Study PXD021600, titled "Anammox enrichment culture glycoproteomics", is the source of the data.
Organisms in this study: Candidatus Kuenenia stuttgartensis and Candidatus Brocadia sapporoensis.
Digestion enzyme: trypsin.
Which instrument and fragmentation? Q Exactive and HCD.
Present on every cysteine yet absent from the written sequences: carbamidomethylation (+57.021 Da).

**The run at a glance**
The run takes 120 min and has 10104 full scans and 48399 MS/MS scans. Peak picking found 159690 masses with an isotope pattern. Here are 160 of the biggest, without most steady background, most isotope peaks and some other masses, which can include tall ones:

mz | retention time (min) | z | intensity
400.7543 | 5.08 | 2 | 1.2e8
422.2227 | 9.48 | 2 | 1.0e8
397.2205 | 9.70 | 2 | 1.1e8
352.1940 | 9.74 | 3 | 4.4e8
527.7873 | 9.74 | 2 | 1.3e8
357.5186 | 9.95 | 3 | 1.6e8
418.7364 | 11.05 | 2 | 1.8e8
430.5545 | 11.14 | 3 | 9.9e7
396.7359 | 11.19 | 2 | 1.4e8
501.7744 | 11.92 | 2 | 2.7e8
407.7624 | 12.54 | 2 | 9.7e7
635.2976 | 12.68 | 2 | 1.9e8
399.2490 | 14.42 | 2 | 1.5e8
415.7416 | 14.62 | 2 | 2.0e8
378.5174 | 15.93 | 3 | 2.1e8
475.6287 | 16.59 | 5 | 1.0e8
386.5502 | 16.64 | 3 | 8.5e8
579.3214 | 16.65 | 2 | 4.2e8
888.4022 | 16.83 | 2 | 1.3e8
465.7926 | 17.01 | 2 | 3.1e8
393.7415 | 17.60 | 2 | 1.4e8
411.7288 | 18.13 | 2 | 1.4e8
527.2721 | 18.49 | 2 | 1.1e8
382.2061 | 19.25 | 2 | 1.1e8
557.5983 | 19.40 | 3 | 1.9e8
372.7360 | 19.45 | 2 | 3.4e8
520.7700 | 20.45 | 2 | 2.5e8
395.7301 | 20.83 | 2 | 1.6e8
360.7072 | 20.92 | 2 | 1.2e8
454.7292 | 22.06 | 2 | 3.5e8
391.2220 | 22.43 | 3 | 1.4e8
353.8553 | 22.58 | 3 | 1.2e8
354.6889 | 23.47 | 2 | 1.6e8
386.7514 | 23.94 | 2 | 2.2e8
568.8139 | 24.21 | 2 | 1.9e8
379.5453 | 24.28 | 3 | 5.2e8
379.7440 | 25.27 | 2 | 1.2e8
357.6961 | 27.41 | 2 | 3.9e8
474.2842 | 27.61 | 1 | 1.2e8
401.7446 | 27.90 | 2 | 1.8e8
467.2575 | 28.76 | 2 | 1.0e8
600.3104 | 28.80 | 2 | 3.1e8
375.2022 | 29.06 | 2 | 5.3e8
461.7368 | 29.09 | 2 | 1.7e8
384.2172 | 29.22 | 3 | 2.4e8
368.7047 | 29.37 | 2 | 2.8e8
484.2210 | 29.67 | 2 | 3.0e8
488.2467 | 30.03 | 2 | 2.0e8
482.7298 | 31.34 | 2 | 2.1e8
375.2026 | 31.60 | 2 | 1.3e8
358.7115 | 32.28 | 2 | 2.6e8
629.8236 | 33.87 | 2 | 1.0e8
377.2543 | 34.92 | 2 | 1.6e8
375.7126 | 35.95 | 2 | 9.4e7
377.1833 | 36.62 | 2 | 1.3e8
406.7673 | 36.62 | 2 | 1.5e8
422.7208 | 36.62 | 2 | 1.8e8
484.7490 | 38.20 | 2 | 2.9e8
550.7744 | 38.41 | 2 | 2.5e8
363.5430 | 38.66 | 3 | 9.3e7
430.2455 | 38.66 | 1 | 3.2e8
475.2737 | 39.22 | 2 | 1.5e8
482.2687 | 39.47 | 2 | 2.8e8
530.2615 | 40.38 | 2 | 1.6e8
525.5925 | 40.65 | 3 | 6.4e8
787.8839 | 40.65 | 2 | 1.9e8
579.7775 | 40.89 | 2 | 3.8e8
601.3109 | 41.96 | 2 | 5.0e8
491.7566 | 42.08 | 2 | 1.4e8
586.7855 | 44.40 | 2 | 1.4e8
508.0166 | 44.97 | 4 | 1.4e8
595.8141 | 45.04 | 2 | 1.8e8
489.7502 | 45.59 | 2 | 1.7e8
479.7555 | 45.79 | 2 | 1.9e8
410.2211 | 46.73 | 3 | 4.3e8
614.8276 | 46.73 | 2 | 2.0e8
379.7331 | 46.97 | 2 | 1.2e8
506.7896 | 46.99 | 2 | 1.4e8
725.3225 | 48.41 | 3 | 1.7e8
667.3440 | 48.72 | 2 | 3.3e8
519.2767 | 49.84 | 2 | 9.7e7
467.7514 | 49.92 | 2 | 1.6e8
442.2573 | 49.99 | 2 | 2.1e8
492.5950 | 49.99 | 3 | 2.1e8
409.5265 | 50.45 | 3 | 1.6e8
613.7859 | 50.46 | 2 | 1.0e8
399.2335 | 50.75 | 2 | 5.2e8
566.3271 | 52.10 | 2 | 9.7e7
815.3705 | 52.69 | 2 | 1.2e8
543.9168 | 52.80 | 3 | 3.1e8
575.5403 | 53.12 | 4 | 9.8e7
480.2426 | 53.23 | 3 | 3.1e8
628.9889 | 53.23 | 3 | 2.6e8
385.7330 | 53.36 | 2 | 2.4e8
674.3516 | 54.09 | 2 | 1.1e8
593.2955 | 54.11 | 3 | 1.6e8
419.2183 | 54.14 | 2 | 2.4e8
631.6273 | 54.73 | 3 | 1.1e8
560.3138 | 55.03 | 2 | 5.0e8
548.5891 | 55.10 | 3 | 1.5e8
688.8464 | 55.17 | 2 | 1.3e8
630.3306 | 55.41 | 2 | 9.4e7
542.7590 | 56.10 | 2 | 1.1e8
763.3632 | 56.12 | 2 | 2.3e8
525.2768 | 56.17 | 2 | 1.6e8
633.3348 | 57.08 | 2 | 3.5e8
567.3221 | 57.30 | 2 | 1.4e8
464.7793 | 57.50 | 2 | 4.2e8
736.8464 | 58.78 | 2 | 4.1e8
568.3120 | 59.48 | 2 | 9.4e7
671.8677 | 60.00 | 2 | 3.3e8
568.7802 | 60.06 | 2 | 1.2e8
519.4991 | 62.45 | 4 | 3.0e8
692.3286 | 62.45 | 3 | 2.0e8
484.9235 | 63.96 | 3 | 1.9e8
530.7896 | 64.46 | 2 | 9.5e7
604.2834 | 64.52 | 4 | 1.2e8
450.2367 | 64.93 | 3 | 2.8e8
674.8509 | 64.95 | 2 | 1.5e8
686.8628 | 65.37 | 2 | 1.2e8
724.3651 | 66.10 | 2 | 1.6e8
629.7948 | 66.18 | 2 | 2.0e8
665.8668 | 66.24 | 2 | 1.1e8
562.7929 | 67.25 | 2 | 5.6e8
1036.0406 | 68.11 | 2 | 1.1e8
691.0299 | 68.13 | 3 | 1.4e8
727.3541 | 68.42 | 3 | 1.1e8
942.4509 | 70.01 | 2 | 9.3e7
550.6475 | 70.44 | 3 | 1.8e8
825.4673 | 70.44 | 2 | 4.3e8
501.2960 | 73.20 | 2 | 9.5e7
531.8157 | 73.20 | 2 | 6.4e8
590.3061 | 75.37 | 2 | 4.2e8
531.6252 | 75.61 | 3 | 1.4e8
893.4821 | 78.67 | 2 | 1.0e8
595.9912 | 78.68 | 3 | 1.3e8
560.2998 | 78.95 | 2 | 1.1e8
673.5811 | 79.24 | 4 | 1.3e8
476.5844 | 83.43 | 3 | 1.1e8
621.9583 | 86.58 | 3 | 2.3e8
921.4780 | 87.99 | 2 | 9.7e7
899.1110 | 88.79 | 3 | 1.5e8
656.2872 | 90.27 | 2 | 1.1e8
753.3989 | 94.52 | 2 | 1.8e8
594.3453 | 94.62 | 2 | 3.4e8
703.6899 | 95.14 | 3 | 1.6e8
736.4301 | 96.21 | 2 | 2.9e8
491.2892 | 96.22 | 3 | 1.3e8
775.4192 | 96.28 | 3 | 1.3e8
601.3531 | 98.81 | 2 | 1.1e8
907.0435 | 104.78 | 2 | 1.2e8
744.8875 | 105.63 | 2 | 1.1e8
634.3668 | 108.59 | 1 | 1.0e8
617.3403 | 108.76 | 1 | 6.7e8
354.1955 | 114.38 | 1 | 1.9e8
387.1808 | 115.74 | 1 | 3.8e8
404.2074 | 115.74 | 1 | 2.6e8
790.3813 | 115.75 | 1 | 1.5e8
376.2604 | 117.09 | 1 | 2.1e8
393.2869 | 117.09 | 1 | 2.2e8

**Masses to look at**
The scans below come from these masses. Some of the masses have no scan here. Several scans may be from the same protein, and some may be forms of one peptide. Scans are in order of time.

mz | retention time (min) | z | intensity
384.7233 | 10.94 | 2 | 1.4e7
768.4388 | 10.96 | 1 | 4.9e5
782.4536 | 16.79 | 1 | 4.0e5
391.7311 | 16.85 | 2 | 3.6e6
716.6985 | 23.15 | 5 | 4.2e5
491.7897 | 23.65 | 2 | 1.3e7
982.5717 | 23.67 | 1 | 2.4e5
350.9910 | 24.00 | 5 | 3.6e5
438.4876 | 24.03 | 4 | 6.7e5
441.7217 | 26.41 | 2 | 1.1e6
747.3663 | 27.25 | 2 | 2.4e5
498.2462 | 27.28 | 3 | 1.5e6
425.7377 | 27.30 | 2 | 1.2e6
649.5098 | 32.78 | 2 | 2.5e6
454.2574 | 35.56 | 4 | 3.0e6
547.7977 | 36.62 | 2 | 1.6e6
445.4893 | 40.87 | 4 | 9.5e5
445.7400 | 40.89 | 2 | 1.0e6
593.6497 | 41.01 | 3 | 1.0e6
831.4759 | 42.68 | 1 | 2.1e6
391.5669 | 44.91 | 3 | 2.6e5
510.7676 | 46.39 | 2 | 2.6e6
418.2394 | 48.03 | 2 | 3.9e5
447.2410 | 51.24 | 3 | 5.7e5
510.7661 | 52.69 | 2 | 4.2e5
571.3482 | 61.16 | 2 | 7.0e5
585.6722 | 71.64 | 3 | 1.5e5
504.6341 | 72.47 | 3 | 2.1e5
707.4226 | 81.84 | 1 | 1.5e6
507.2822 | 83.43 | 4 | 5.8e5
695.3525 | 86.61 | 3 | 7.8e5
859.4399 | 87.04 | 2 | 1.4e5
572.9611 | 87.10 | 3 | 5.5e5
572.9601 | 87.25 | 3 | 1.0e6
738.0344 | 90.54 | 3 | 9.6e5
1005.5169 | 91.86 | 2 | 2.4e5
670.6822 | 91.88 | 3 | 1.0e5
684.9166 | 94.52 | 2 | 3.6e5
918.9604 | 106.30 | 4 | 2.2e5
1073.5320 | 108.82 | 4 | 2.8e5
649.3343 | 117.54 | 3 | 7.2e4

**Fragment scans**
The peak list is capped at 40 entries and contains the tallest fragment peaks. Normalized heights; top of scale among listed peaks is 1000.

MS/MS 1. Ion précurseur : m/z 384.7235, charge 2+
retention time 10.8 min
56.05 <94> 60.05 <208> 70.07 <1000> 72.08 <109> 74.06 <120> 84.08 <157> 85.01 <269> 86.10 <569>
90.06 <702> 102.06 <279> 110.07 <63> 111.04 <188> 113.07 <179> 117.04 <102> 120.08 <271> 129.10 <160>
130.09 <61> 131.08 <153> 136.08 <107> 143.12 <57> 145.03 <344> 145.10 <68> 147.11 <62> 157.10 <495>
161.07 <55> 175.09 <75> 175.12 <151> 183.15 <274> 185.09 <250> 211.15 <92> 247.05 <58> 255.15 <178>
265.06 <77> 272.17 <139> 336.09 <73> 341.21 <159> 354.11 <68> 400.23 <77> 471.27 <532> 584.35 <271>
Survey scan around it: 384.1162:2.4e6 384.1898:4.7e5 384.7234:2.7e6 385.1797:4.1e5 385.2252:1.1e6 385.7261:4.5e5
Leading candidate: SPLAQPR
Probability: 0.99
Assignments: 60.05 [a1] | 70.07 [P immonium] | 86.10 [L/I immonium] | 157.10 [a2] | 175.12 [y1] | 183.15 [PL-CO internal] | 185.09 [b2] | 211.15 [PL internal] | 255.15 [y2-NH3] | 272.17 [y2] | 341.21 [y6²⁺] | 400.23 [y3] | 471.27 [y4] | 584.35 [y5]

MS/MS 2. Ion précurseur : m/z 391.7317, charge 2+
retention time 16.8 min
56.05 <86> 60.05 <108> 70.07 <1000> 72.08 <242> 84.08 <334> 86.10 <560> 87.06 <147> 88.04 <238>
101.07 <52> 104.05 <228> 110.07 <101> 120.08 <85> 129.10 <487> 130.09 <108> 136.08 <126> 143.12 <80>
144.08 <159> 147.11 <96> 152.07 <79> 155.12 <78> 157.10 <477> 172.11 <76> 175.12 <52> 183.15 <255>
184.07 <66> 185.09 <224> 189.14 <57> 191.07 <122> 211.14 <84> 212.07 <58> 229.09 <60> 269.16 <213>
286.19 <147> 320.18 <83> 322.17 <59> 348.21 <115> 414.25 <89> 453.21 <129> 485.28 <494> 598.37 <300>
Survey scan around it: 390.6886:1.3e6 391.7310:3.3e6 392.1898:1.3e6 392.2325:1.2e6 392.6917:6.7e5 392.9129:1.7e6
Against scan 1, the neutral mass is about 14.02 Da heavier. The peaks in common include that scan's b2. Moved by the same mass: that scan's y1 to 189.14, y2 to 286.19, y3 to 414.25, y4 to 485.28, y5 to 598.37.
Leading candidate: SPLAQPR[Methyl]
Probability: 0.90
Assignments: 60.05 [a1] | 70.07 [P immonium] | 86.10 [L/I immonium] | 101.07 [Q immonium] | 157.10 [a2] | 172.11 [y1-NH3] | 183.15 [PL-CO internal] | 185.09 [b2] | 189.14 [y1] | 211.14 [PL internal] | 269.16 [y2-NH3] | 286.19 [y2] | 348.21 [y6²⁺] | 414.25 [y3] | 485.28 [y4] | 598.37 [y5]

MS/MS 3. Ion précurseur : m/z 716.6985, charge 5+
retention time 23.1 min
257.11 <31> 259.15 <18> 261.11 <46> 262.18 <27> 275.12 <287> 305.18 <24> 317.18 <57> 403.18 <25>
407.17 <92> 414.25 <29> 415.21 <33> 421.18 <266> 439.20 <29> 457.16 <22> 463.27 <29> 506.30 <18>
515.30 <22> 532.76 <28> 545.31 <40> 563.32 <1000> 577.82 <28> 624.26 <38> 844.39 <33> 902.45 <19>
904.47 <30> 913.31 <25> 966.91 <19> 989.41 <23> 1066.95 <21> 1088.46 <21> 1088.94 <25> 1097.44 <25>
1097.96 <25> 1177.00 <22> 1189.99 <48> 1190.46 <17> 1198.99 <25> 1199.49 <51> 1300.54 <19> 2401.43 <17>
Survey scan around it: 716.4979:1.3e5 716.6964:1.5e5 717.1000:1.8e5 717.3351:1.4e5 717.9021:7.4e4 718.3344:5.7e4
Leading candidate: unidentified

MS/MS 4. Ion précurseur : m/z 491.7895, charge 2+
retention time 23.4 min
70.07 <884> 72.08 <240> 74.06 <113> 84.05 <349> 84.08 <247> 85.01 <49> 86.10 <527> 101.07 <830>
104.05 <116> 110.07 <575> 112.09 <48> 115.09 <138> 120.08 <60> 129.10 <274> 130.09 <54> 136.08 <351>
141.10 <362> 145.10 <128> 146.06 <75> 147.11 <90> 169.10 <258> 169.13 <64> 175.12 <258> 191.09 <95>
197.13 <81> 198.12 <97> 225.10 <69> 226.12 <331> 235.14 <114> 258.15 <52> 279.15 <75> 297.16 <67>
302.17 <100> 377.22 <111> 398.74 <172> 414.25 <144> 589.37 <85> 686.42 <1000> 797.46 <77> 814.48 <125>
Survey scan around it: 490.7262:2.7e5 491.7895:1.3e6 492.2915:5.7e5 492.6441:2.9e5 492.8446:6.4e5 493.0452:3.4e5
Leading candidate: APQPVLTTR
Probability: 0.99
Assignments: 70.07 [P immonium] | 72.08 [V immonium] | 74.06 [T immonium] | 84.05 [Q-NH3 immonium] | 86.10 [L/I immonium] | 101.07 [Q immonium] | 112.09 [R-NH3 immonium] | 141.10 [a2] | 169.10 [b2] | 169.13 [PV-CO internal] | 175.12 [y1] | 197.13 [PV internal] | 198.12 [PQ-CO internal] | 226.12 [PQ internal] | 279.15 [b3-H2O] | 297.16 [b3] | 377.22 [y3] | 398.74 [y7-H2O²⁺] | 589.37 [y5] | 686.42 [y6] | 797.46 [y7-NH3] | 814.48 [y7]

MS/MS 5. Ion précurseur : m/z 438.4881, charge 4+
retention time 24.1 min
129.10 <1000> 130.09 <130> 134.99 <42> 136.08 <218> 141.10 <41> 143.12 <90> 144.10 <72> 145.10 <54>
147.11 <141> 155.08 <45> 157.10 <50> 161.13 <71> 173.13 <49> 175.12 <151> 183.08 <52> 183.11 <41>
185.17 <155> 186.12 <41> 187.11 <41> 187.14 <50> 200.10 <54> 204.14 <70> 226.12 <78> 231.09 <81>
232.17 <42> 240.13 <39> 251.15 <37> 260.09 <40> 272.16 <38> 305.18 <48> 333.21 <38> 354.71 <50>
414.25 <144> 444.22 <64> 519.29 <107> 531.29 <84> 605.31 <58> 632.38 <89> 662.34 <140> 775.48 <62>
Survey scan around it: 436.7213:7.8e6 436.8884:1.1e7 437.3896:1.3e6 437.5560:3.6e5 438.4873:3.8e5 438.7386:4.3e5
Leading candidate: AQVKPGDTIHVHYTGK
Probability: 0.90
Assignments: 129.10 [y1-H2O] | 130.09 [y1-NH3] | 136.08 [Y immonium] | 147.11 [y1] | 183.08 [b2-NH3] | 186.12 [y2-H2O] | 187.11 [y2-NH3] | 200.10 [b2] | 204.14 [y2] | 305.18 [y3] | 605.31 [y5]

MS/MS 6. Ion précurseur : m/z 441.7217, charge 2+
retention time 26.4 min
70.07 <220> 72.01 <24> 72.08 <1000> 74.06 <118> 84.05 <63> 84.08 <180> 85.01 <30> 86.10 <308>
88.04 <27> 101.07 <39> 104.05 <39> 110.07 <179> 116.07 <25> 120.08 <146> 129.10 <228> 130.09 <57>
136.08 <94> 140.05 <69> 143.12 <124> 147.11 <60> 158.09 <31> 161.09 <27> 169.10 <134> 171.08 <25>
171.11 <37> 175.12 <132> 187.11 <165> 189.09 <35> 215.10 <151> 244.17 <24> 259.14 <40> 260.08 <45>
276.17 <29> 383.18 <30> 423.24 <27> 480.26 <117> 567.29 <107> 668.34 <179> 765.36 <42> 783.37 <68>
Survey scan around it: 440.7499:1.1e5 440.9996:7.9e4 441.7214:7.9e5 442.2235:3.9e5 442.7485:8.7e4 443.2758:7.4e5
Leading candidate: VDTSGFTR
Probability: 0.99
Assignments: 72.08 [V immonium] | 74.06 [T immonium] | 88.04 [D immonium] | 120.08 [F immonium] | 158.09 [y1-NH3] | 161.09 [TS-CO internal] | 171.08 [TS-H2O internal] | 175.12 [y1] | 187.11 [a2] | 189.09 [TS internal] | 215.10 [b2] | 259.14 [y2-NH3] | 276.17 [y2] | 383.18 [y7-H2O²⁺] | 423.24 [y3] | 480.26 [y4] | 567.29 [y5] | 668.34 [y6] | 765.36 [y7-H2O] | 783.37 [y7]

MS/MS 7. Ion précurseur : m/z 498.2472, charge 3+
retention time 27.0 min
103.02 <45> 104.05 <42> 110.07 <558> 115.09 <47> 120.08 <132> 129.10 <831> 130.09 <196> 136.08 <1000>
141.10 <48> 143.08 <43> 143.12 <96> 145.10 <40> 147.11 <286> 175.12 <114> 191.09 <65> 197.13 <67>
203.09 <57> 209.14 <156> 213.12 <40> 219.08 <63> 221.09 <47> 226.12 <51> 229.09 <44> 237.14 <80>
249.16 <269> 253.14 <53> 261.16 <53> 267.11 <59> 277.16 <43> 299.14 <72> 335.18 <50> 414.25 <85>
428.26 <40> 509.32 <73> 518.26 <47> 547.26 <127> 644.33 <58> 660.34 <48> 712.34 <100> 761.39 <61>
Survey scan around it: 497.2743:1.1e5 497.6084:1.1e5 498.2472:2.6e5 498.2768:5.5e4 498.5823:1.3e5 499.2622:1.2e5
Leading candidate: IYYGGNIGHQENK
Probability: 0.90
Assignments: 110.07 [H immonium] | 129.10 [y1-H2O] | 130.09 [y1-NH3] | 136.08 [Y immonium] | 147.11 [y1] | 221.09 [YG internal] | 229.09 [GGN internal] | 249.16 [a2] | 261.16 [y2] | 277.16 [b2] | 518.26 [y4] | 712.34 [y6]

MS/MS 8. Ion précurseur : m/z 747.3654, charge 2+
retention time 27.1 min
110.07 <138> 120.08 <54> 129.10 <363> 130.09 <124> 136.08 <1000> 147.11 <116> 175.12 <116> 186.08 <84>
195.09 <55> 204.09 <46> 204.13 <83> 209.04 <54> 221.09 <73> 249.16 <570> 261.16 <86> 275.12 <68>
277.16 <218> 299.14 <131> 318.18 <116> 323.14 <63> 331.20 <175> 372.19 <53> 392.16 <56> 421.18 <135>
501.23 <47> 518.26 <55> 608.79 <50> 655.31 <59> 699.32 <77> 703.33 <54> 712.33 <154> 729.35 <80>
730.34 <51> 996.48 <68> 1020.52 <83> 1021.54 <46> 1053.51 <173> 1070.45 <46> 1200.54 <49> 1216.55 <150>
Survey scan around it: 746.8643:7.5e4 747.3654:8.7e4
Leading candidate: IYYGGNIGHQENK with an M+1 precursor
Probability: 0.99
Assignments: 110.07 [H immonium] | 129.10 [y1-H2O] | 130.09 [y1-NH3] | 136.08 [Y immonium] | 147.11 [y1] | 221.09 [YG internal] | 249.16 [a2] | 261.16 [y2] | 277.16 [b2] | 323.14 [GHQ internal] | 372.19 [y3-H2O] | 392.16 [YGGN internal] | 501.23 [y4-NH3] | 518.26 [y4] | 608.79 [y11²⁺] | 655.31 [y5] | 712.33 [y6] | 996.48 [y9] | 1053.51 [y10] | 1216.55 [y11]

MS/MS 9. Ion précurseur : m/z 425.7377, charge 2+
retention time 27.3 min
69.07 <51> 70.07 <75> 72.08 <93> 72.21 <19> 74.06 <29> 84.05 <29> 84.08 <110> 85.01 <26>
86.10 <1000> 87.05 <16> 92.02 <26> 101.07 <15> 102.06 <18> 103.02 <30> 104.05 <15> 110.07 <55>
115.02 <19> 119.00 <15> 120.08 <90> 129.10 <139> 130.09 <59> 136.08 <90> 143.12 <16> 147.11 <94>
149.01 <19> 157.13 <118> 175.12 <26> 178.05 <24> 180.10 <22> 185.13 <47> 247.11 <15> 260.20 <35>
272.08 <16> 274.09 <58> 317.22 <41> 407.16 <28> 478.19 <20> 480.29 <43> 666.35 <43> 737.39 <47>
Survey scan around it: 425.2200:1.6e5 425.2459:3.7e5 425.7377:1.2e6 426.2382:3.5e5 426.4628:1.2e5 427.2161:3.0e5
Leading candidate: IAGEYGIK
Probability: 0.99
Assignments: 84.05 [E-H2O immonium] | 84.08 [K-NH3 immonium] | 86.10 [L/I immonium] | 102.06 [E immonium] | 129.10 [y1-H2O] | 130.09 [y1-NH3] | 136.08 [Y immonium] | 147.11 [y1] | 157.13 [a2] | 185.13 [b2] | 260.20 [y2] | 317.22 [y3] | 407.16 [GEYG internal] | 480.29 [y4] | 666.35 [y6] | 737.39 [y7]

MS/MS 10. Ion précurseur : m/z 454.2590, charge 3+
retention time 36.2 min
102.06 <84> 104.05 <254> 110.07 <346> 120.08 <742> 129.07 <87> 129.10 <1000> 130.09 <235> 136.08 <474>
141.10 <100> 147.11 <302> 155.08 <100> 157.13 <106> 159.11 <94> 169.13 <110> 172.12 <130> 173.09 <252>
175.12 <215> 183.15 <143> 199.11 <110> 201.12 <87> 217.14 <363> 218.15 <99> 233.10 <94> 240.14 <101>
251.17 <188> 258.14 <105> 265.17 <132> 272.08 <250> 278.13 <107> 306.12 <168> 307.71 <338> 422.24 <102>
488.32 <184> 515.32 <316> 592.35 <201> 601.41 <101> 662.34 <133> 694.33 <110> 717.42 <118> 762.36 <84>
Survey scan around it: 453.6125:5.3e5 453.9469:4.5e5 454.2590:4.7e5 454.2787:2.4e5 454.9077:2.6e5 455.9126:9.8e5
Leading candidate: unidentified

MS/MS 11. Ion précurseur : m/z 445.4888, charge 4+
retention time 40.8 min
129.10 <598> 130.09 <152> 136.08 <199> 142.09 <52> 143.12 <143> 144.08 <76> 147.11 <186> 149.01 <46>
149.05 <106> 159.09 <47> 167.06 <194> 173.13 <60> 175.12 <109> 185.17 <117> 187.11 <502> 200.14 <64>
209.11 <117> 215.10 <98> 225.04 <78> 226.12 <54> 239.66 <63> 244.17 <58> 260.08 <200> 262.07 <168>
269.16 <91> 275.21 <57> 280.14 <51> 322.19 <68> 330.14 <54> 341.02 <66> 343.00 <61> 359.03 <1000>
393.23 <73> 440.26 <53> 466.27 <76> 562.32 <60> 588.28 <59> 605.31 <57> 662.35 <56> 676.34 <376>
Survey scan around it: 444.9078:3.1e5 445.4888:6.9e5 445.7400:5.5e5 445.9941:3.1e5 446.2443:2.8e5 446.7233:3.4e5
Leading candidate: IAHALQNAFNHGGISTK
Probability: 0.90
Assignments: 129.10 [y1-H2O] | 130.09 [y1-NH3] | 147.11 [y1] | 159.09 [y3-H2O²⁺] | 322.19 [b3] | 393.23 [b4] | 562.32 [y6]

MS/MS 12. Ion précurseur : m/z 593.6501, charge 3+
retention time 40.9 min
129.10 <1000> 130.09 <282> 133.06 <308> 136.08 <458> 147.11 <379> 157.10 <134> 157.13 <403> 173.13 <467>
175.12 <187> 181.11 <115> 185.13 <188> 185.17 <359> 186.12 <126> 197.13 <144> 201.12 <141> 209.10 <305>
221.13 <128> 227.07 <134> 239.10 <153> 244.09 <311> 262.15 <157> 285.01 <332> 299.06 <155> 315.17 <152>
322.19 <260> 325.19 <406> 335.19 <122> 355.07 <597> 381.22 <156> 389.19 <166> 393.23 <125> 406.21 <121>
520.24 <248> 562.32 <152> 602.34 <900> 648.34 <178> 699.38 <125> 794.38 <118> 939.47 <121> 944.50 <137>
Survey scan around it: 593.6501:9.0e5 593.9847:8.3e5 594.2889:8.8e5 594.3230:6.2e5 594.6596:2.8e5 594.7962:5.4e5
The same neutral mass as scan 11, in a different charge state and at about the same time. The peaks in common include that scan's b3, b4, y1 and y6.
Leading candidate: IAHALQNAFNHGGISTK
Probability: 0.90
Assignments: 129.10 [y1-H2O] | 130.09 [y1-NH3] | 147.11 [y1] | 157.13 [a2] | 185.13 [b2] | 322.19 [b3] | 335.19 [y3] | 393.23 [b4] | 562.32 [y6] | 699.38 [y7]

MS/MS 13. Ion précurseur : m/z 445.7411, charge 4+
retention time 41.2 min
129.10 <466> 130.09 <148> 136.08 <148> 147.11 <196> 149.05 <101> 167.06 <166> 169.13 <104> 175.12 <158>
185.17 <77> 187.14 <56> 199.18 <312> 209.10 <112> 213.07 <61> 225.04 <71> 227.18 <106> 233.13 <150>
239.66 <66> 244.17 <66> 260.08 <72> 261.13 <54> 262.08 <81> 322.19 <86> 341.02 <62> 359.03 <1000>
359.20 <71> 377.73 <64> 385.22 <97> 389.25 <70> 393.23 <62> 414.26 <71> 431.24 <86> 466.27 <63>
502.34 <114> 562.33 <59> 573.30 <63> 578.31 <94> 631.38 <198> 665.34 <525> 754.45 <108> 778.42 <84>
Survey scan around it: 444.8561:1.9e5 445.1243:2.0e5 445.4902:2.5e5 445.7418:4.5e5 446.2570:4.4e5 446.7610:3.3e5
Leading candidate: IAHALQNAFNHGGISTK with an M+1 precursor
Probability: 0.75
Assignments: 129.10 [y1-H2O] | 130.09 [y1-NH3] | 147.11 [y1] | 322.19 [b3] | 393.23 [b4] | 562.33 [y6] | 573.30 [y11²⁺]

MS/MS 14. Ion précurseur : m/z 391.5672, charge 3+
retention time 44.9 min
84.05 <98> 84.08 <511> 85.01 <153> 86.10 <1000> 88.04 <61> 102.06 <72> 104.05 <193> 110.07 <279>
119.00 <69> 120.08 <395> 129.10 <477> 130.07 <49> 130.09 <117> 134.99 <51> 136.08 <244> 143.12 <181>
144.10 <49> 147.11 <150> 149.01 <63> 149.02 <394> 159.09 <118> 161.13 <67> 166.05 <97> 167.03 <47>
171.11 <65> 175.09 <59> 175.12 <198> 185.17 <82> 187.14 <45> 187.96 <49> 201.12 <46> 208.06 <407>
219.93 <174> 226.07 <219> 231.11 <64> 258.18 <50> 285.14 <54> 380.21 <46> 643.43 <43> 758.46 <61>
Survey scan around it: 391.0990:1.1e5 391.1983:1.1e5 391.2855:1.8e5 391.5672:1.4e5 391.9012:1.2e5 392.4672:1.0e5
Leading candidate: MAVIDKNILR
Probability: 0.90
Assignments: 84.08 [K-NH3 immonium] | 86.10 [L/I immonium] | 88.04 [D immonium] | 104.05 [M immonium] | 175.09 [a2] | 175.12 [y1] | 643.43 [y5] | 758.46 [y6]

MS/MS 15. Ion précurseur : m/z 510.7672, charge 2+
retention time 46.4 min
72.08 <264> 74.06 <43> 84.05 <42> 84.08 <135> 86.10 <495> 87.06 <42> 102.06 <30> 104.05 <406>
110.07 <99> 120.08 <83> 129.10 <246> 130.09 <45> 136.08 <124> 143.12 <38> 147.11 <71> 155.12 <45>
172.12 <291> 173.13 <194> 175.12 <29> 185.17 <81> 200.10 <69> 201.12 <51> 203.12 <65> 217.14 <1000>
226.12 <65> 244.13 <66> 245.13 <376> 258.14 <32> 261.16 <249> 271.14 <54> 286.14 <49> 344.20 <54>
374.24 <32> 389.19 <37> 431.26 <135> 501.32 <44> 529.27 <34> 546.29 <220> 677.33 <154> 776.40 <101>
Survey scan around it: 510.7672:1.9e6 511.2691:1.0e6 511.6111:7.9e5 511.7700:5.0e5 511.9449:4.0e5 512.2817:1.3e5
Leading candidate: MLVMN[Deamidated]GINK
Probability: 0.99
Assignments: 72.08 [V immonium] | 84.08 [K-NH3 immonium] | 86.10 [L/I immonium] | 87.06 [N immonium] | 104.05 [M immonium] | 129.10 [y1-H2O] | 130.09 [y1-NH3] | 147.11 [y1] | 217.14 [a2] | 244.13 [y2-NH3] | 245.13 [b2] | 261.16 [y2] | 286.14 [N[Deamidated]GI internal] | 344.20 [b3] | 374.24 [y3] | 431.26 [y4] | 529.27 [y5-NH3] | 546.29 [y5] | 677.33 [y6] | 776.40 [y7]

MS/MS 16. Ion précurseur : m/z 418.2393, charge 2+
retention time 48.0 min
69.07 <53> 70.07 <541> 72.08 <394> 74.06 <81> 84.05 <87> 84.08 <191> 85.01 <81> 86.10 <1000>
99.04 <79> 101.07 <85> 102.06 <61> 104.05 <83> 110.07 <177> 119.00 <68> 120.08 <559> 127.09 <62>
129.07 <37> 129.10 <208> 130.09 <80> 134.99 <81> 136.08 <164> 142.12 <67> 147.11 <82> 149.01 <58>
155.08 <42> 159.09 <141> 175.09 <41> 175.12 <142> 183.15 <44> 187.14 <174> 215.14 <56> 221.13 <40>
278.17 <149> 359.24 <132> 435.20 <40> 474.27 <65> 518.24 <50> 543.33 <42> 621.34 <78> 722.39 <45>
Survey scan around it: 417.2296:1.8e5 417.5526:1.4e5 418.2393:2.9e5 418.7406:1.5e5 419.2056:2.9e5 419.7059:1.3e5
Leading candidate: unidentified

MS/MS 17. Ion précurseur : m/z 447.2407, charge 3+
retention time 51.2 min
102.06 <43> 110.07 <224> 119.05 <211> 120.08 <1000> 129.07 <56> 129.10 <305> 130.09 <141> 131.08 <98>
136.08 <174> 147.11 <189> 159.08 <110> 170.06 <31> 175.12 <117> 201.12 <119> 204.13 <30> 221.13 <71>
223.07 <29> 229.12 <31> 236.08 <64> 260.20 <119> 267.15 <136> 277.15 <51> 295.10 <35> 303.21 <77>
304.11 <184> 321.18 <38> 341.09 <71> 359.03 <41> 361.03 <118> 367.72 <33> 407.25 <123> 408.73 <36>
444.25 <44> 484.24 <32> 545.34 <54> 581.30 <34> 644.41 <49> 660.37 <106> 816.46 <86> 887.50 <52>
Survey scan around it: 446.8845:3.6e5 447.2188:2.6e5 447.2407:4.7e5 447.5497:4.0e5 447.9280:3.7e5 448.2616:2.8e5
Leading candidate: FFSAAGVDIEKR
Probability: 0.99
Assignments: 102.06 [E immonium] | 120.08 [F immonium] | 175.12 [y1] | 267.15 [a2] | 303.21 [y2] | 408.73 [y7²⁺] | 444.25 [y8²⁺] | 545.34 [y4] | 660.37 [y5] | 816.46 [y7] | 887.50 [y8]

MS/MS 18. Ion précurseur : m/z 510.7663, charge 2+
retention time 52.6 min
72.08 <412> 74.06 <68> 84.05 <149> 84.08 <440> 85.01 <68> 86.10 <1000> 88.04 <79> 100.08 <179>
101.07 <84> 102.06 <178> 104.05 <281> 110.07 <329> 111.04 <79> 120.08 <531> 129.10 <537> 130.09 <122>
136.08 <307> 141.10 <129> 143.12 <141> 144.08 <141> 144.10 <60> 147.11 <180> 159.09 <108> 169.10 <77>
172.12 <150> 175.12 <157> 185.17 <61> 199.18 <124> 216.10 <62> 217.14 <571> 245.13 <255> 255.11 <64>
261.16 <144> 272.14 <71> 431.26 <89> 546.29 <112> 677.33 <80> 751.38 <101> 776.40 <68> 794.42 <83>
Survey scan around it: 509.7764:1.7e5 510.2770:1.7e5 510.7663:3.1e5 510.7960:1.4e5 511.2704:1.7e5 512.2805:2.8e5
Same precursor as scan 15, but 6 min later. Shared peaks include scan 15's b2, y1, y2, y4, y5, y6 and y7.
Leading candidate: MLVMN[Deamidated]GINK
Probability: 0.99
Assignments: 72.08 [V immonium] | 84.08 [K-NH3 immonium] | 86.10 [L/I immonium] | 104.05 [M immonium] | 129.10 [y1-H2O] | 130.09 [y1-NH3] | 147.11 [y1] | 217.14 [a2] | 245.13 [b2] | 261.16 [y2] | 431.26 [y4] | 546.29 [y5] | 677.33 [y6] | 776.40 [y7]

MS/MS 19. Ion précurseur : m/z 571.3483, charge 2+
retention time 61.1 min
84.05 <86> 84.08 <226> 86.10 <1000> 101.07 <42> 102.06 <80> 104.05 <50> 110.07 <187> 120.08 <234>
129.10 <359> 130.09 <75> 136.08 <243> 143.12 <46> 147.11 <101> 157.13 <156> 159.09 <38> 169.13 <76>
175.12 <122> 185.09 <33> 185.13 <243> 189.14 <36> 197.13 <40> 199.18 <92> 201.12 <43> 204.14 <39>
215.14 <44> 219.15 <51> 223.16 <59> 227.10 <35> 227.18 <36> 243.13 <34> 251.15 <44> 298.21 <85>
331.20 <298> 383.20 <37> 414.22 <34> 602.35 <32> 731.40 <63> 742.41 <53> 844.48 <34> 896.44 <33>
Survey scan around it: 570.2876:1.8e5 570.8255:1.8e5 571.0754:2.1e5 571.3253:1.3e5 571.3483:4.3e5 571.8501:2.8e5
Leading candidate: IALIEASIPSK
Probability: 0.99
Assignments: 84.05 [E-H2O immonium] | 84.08 [K-NH3 immonium] | 86.10 [L/I immonium] | 102.06 [E immonium] | 129.10 [y1-H2O] | 130.09 [y1-NH3] | 147.11 [y1] | 157.13 [a2] | 185.09 [PS internal] | 185.13 [b2] | 199.18 [LI-CO internal] | 201.12 [SI internal] | 215.14 [IE-CO internal] | 227.18 [LI internal] | 243.13 [IE internal] | 298.21 [b3] | 331.20 [y3] | 602.35 [y6] | 731.40 [y7] | 844.48 [y8]

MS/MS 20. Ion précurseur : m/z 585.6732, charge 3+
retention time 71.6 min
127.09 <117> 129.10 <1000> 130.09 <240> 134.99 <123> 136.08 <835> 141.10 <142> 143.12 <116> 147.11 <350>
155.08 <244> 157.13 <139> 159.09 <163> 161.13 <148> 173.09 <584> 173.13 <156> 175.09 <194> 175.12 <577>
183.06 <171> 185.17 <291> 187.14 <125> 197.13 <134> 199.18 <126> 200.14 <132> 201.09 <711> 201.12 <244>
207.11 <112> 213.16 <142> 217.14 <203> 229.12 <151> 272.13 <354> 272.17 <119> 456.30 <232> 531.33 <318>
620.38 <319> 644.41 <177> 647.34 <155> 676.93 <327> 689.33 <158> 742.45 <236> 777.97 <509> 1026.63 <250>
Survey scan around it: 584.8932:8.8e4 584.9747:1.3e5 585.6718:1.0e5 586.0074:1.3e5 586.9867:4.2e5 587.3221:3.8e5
Leading candidate: AEAMLGRPVSVLGTVVR
Probability: 0.99
Assignments: 173.09 [a2] | 173.13 [TV-CO internal] | 175.12 [y1] | 185.17 [VL-CO internal] | 197.13 [PV internal] | 201.09 [b2] | 201.12 [TV internal] | 213.16 [VL internal] | 272.13 [b3] | 456.30 [y4-H2O] | 531.33 [y5] | 620.38 [y12²⁺] | 644.41 [y6] | 676.93 [y13²⁺] | 742.45 [y14²⁺] | 777.97 [y15²⁺] | 1026.63 [y10]

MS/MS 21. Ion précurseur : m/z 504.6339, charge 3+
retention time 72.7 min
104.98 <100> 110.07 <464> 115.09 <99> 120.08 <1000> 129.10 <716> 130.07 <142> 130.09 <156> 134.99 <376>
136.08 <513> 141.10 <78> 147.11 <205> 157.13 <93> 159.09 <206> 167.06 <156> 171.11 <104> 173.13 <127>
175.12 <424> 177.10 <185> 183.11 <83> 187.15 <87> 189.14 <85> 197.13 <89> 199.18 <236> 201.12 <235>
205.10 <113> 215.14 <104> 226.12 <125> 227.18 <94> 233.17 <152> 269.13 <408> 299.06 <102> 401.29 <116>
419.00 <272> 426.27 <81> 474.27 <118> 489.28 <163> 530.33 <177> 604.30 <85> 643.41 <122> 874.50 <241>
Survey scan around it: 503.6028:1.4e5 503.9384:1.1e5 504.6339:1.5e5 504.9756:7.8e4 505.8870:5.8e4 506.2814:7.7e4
Leading candidate: KTLTPQEAIELIR
Probability: 0.90
Assignments: 175.12 [y1] | 401.29 [y3] | 426.27 [b4-H2O] | 530.33 [y4] | 643.41 [y5]

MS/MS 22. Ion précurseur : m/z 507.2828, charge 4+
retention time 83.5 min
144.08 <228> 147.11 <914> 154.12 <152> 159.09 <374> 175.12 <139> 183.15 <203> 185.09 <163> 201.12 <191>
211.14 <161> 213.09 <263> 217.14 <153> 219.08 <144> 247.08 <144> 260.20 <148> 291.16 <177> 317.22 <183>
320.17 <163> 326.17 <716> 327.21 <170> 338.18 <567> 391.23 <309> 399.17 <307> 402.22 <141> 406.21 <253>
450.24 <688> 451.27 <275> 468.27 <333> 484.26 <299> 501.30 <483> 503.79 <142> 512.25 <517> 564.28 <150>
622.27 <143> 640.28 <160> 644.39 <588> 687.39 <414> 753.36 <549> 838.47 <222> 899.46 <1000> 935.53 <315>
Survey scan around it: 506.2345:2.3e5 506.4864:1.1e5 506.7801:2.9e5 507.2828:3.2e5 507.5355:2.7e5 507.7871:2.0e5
Leading candidate: not identified

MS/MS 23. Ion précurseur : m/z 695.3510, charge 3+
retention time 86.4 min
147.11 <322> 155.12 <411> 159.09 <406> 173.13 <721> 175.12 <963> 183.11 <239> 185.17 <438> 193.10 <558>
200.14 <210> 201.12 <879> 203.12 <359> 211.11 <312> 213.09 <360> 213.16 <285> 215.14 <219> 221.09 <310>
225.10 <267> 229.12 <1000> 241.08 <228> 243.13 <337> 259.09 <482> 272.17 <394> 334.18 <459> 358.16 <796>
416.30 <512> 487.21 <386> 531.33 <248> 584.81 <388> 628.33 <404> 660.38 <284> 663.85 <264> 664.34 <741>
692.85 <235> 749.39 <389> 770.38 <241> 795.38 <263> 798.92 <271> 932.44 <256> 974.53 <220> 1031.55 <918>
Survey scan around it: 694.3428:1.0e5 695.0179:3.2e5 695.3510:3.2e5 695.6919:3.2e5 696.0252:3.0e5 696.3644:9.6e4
Leading candidate: EIDERISLSAENWDLHR with an M+1 precursor
Probability: 0.20
Alternatives: FGLSYVGISLDGLQETNDR - 0.15
Another sequence also explains some of the peaks.
Assignments (first sequence): 159.09 [W immonium] | 175.12 [y1] | 215.14 [a2] | 243.13 [b2] | 358.16 [b3] | 487.21 [b4] | 798.92 [y13²⁺]

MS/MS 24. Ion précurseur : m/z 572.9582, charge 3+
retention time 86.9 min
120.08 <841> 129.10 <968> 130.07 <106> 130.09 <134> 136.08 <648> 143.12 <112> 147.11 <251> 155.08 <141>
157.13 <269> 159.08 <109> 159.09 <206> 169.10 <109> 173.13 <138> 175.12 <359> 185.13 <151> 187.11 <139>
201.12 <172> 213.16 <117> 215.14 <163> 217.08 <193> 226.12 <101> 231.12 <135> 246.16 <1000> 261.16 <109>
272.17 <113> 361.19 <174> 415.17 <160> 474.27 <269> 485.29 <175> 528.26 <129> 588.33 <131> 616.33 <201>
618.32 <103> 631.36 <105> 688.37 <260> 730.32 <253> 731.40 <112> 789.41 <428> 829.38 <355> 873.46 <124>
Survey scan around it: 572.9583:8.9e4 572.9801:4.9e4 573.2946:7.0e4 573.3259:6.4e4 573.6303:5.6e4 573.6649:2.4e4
Leading candidate: YNHLSDVVTDVLDAR
Probability: 0.99
Assignments: 136.08 [Y immonium] | 173.13 [LS-CO internal] | 175.12 [y1] | 201.12 [LS internal] | 213.16 [VL internal] | 217.08 [TD internal] | 246.16 [y2] | 361.19 [y3] | 415.17 [b3] | 474.27 [y4] | 528.26 [b4] | 688.37 [y6] | 730.32 [b6] | 789.41 [y7] | 829.38 [b7]

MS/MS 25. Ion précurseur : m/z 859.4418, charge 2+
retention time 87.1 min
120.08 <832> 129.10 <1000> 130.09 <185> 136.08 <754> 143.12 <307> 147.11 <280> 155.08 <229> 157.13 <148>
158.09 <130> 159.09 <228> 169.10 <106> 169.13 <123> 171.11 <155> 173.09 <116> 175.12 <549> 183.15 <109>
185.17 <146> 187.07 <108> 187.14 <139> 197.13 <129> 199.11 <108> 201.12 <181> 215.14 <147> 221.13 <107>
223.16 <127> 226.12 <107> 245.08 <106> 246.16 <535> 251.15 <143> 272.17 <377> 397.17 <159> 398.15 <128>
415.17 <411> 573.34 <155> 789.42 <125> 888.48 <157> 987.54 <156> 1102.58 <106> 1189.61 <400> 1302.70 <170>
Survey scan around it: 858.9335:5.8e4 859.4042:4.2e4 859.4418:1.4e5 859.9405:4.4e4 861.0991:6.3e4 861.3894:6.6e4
Leading candidate: YNHLSDVVTDVLDAR with an M+1 precursor
Probability: 0.99
Assignments: 136.08 [Y immonium] | 158.09 [y1-NH3] | 175.12 [y1] | 187.07 [DA internal] | 201.12 [LS internal] | 223.16 [HL-CO internal] | 246.16 [y2] | 251.15 [HL internal] | 397.17 [b3-H2O] | 398.15 [b3-NH3] | 415.17 [b3] | 573.34 [y5] | 789.42 [y7] | 888.48 [y8] | 987.54 [y9] | 1102.58 [y10] | 1189.61 [y11] | 1302.70 [y12]

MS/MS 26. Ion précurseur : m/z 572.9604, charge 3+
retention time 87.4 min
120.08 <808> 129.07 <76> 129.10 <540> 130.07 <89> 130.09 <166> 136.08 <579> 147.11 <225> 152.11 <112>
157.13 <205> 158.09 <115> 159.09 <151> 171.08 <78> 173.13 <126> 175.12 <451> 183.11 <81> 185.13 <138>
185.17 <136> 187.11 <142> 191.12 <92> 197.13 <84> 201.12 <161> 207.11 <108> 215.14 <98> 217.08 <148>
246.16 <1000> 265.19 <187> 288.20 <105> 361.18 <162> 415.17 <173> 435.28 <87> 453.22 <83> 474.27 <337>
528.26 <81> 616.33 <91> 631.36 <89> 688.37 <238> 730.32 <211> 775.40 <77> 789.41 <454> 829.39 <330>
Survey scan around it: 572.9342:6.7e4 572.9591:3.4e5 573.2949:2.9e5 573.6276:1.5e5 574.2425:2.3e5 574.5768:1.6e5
The same precursor as scan 24 and at about the same time. Shared peaks include that scan's b6, b7, y1, y2, y3, y4, y6 and y7.
Leading candidate: YNHLSDVVTDVLDAR
Probability: 0.99
Assignments: 136.08 [Y immonium] | 158.09 [y1-NH3] | 173.13 [LS-CO internal] | 175.12 [y1] | 183.11 [LS-H2O internal] | 201.12 [LS internal] | 217.08 [TD internal] | 246.16 [y2] | 361.18 [y3] | 415.17 [b3] | 453.22 [HLSD internal] | 474.27 [y4] | 528.26 [b4] | 688.37 [y6] | 730.32 [b6] | 789.41 [y7] | 829.39 [b7]

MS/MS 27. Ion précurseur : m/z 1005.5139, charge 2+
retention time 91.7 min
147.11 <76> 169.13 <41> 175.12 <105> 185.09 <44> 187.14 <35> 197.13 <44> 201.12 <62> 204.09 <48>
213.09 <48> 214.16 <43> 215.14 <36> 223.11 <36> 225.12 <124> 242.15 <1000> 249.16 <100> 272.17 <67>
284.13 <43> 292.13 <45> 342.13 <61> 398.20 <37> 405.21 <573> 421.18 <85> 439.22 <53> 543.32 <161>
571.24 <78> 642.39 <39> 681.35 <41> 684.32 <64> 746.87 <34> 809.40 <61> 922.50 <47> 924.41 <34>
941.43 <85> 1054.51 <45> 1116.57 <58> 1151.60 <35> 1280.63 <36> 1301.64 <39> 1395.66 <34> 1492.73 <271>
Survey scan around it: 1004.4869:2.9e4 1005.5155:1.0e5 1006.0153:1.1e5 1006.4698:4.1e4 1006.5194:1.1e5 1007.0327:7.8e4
Leading candidate: IQYIPDETQLQEIYEK
Probability: 0.99
Assignments: 147.11 [y1] | 185.09 [PD-CO internal] | 213.09 [PD internal] | 214.16 [a2] | 225.12 [b2-NH3] | 242.15 [b2] | 292.13 [QY internal] | 342.13 [PDE internal] | 405.21 [b3] | 439.22 [y3] | 571.24 [PDETQ internal] | 681.35 [y5] | 746.87 [y12²⁺] | 809.40 [y6] | 922.50 [y7] | 1151.60 [y9] | 1280.63 [y10] | 1395.66 [y11] | 1492.73 [y12]

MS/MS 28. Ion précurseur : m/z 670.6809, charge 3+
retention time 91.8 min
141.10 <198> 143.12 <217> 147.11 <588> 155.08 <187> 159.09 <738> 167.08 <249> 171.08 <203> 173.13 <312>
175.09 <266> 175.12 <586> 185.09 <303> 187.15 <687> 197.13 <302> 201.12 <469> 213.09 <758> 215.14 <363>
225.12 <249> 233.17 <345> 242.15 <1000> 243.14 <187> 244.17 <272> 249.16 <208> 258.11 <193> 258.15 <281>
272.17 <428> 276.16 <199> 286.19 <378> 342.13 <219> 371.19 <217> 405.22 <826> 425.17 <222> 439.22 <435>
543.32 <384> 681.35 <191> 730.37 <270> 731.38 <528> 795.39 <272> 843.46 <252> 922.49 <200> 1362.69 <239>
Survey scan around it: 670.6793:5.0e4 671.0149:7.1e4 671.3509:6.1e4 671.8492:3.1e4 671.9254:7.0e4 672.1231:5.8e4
The same neutral mass as scan 27, in a different charge state and at about the same time. Recurring here: scan 27's b2, b3, y1, y3, y5 and y7.
Leading candidate: IQYIPDETQLQEIYEK
Probability: 0.90
Assignments: 147.11 [y1] | 225.12 [b2-NH3] | 242.15 [b2] | 258.15 [y2-H2O] | 276.16 [y2] | 342.13 [PDE internal] | 371.19 [LQE internal] | 405.22 [b3] | 439.22 [y3] | 681.35 [y5] | 922.49 [y7]

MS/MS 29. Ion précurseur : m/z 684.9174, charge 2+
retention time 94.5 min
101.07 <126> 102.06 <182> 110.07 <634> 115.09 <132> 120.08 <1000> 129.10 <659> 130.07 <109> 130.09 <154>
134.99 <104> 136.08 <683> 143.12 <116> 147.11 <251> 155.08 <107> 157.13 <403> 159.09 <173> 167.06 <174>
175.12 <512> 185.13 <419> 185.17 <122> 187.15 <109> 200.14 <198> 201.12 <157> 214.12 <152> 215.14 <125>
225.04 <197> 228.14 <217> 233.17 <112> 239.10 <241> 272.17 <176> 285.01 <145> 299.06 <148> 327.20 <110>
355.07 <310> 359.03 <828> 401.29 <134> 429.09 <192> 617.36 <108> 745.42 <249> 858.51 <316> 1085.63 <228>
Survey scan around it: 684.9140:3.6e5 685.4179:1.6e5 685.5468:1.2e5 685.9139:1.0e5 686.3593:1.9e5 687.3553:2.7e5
Leading candidate: ALVNLLQTDLIR
Probability: 0.99
Assignments: 101.07 [Q immonium] | 157.13 [a2] | 175.12 [y1] | 185.13 [b2] | 327.20 [LVN internal] | 401.29 [y3] | 617.36 [y5] | 745.42 [y6] | 858.51 [y7] | 1085.63 [y9]

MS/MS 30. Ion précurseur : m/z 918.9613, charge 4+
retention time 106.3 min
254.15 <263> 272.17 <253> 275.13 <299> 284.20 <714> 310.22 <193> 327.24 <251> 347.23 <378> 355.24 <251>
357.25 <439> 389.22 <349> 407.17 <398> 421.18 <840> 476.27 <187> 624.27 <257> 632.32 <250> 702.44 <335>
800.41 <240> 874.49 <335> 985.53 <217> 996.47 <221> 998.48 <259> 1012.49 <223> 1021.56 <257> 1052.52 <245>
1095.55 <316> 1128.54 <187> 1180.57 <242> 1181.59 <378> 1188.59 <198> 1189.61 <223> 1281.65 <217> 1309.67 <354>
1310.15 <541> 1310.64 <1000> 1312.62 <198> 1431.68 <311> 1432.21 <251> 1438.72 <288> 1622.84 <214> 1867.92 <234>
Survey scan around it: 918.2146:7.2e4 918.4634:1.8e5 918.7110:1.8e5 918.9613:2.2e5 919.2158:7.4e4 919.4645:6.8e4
Leading candidate: IGLAFGSYGWGGQSVSHVEDALKECGFDLLESIK with an M+3 precursor
Probability: 0.80
Alternatives: IGLAFGSYGWGGQ[Deamidated]SVSHVEDALKECGFDLLESIK with an M+2 precursor - 0.10
Deamidation and a 13C precursor both add about 1 Da.
Assignments (first sequence): 284.20 [b3] | 327.24 [a4] | 347.23 [y3] | 355.24 [b4] | 389.22 [GLAF internal] | 476.27 [y4] | 702.44 [y6] | 1021.56 [y9] | 1052.52 [b10] | 1095.55 [y19²⁺] | 1180.57 [b23²⁺] | 1181.59 [y10] | 1188.59 [y21²⁺] | 1310.64 [y11] | 1438.72 [y12] | 1622.84 [y14]

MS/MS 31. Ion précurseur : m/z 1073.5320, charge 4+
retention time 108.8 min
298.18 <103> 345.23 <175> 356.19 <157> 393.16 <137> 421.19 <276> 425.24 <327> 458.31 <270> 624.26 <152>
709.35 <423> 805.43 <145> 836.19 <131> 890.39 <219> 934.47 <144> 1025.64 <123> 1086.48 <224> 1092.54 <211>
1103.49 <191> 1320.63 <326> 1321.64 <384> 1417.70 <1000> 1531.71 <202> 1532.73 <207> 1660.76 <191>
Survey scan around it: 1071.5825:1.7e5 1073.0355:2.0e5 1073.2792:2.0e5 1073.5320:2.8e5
Leading candidate: NTTTEDLDAAAYLSPLVDVGLLNQIEN[Deamidated]PPMSAETMDIIGR with an M+2 precursor
Probability: 0.45
Alternatives: NTTTEDLDAAAYLSPLVDVGLLN[Deamidated]QIENPPMSAETMDIIGR with an M+2 precursor - 0.30; NTTTEDLDAAAYLSPLVDVGLLNQIENPPMSAETMDIIGR with an M+3 precursor - 0.10; NTTTEDLDAAAYLSPLVDVGLLNQ[Deamidated]IENPPMSAETMDIIGR with an M+2 precursor - 0.05
Deamidation and a 13C precursor both add about 1 Da.
Assignments (first sequence): 345.23 [y3] | 356.19 [LNQ internal] | 425.24 [PLVD internal] | 458.31 [y4] | 709.35 [y13²⁺] | 805.43 [y7] | 890.39 [b8] | 934.47 [y8] | 1092.54 [y10] | 1103.49 [b11] | 1320.63 [y12] | 1321.64 [y12 isotope] | 1417.70 [y13] | 1532.73 [y14]

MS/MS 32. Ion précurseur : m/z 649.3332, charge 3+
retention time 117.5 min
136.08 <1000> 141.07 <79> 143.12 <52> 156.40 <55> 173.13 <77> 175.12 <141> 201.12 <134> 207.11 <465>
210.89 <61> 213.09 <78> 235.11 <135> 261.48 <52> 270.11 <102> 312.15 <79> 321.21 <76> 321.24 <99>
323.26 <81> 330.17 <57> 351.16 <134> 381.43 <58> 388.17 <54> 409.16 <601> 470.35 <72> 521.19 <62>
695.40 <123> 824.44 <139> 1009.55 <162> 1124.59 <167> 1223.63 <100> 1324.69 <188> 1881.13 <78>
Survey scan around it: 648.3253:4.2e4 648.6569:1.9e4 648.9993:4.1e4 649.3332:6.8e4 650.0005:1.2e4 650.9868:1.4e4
Leading candidate: unknown

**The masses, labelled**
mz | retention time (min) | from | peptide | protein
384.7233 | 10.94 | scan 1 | SPLAQPR | Putative membrane protein (Q1Q0U0)
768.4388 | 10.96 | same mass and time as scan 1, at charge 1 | SPLAQPR | Putative membrane protein (Q1Q0U0)
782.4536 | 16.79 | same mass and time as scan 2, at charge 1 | SPLAQPR[Methyl] | Putative membrane protein (Q1Q0U0)
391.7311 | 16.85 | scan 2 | SPLAQPR[Methyl] | Putative membrane protein (Q1Q0U0)
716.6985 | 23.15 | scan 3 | no label | -
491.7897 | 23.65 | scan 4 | APQPVLTTR | Putative membrane protein (Q1Q0U0)
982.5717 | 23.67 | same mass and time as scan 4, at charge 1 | APQPVLTTR | Putative membrane protein (Q1Q0U0)
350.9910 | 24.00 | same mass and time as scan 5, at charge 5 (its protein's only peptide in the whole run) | AQVKPGDTIHVHYTGK | PPlase (rests on one peptide)
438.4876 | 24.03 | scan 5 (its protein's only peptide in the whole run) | AQVKPGDTIHVHYTGK | PPlase (rests on one peptide)
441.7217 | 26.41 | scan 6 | VDTSGFTR | Kef-type K+ transport systems (NAD-binding component fused to domain related to exopolyphosphatase) (Q1Q091)
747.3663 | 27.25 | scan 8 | IYYGGNIGHQENK with an M+1 precursor | Kef-type K+ transport systems (NAD-binding component fused to domain related to exopolyphosphatase) (Q1Q091)
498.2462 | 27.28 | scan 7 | IYYGGNIGHQENK | Kef-type K+ transport systems (NAD-binding component fused to domain related to exopolyphosphatase) (Q1Q091)
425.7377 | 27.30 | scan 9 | IAGEYGIK | Kef-type K+ transport systems (NAD-binding component fused to domain related to exopolyphosphatase) (Q1Q091)
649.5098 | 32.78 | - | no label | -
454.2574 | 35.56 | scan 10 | no label | -
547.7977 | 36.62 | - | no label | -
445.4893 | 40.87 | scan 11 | IAHALQNAFNHGGISTK | norVW
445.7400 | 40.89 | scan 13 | IAHALQNAFNHGGISTK with an M+1 precursor (uncertain) | norVW, if the peptide is right
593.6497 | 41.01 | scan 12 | IAHALQNAFNHGGISTK | norVW
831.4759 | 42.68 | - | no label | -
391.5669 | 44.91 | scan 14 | MAVIDKNILR | nusB
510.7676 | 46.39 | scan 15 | MLVMN[Deamidated]GINK | Putative membrane protein (Q1Q0U0)
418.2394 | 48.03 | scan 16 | no label | -
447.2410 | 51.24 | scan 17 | FFSAAGVDIEKR | Kef-type K+ transport systems (NAD-binding component fused to domain related to exopolyphosphatase) (Q1Q091)
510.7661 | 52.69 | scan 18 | MLVMN[Deamidated]GINK | Putative membrane protein (Q1Q0U0)
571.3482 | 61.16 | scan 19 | IALIEASIPSK | Kef-type K+ transport systems (NAD-binding component fused to domain related to exopolyphosphatase) (Q1Q091)
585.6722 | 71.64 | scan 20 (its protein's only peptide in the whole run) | AEAMLGRPVSVLGTVVR | ribF (rests on one peptide)
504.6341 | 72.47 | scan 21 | KTLTPQEAIELIR | nusB
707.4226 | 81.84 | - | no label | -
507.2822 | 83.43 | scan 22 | no label | -
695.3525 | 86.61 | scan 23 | EIDERISLSAENWDLHR with an M+1 precursor (only a guess) | nusB, if the peptide is right
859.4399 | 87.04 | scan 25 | YNHLSDVVTDVLDAR with an M+1 precursor | norVW
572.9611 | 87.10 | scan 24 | YNHLSDVVTDVLDAR | norVW
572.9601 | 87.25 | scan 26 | YNHLSDVVTDVLDAR | norVW
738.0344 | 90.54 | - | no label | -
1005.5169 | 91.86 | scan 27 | IQYIPDETQLQEIYEK | norVW
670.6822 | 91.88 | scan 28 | IQYIPDETQLQEIYEK | norVW
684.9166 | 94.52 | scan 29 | ALVNLLQTDLIR | Kef-type K+ transport systems (NAD-binding component fused to domain related to exopolyphosphatase) (Q1Q091)
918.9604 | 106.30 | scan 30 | IGLAFGSYGWGGQSVSHVEDALKECGFDLLESIK with an M+3 precursor (uncertain) | norVW
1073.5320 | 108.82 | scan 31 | NTTTEDLDAAAYLSPLVDVGLLNQIEN[Deamidated]PPMSAETMDIIGR with an M+2 precursor (uncertain) | Kef-type K+ transport systems (NAD-binding component fused to domain related to exopolyphosphatase) (Q1Q091)
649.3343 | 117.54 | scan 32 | no label | -

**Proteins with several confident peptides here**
- Scans 1, 2, 4, 15 and 18: 3 peptides of Putative membrane protein (KsCSTR_12790, Q1Q0U0, Kuenenia stuttgartiensis). These scans cover residues 1-9, 20-28 and 73-79 of its 178 residues.
- Scans 6, 7, 8, 9, 17, 19, 29 and 31: 7 peptides of Kef-type K+ transport systems (NAD-binding component fused to domain related to exopolyphosphatase) (KsCSTR_04930, Q1Q091, Kuenenia stuttgartiensis). These scans cover residues 175-182, 185-209, 226-236, 303-350 and 464-475 of its 491 residues.
- Scans 11, 12, 24, 25, 26, 27, 28 and 30: 4 peptides of Putative nitric oxide detoxifying norVW flavorubredoxin (norVW, Q1Q1M6, Kuenenia stuttgartiensis). These scans cover residues 264-280, 286-300 and 333-382 of its 391 residues. Scan 13 may belong here too.
- Scans 14 and 21: 2 peptides of Transcription antitermination protein NusB (nusB, Q1PUX1, Kuenenia stuttgartiensis). These scans cover residues 76-85 and 317-329 of its 422 residues. Scan 23 may belong here too.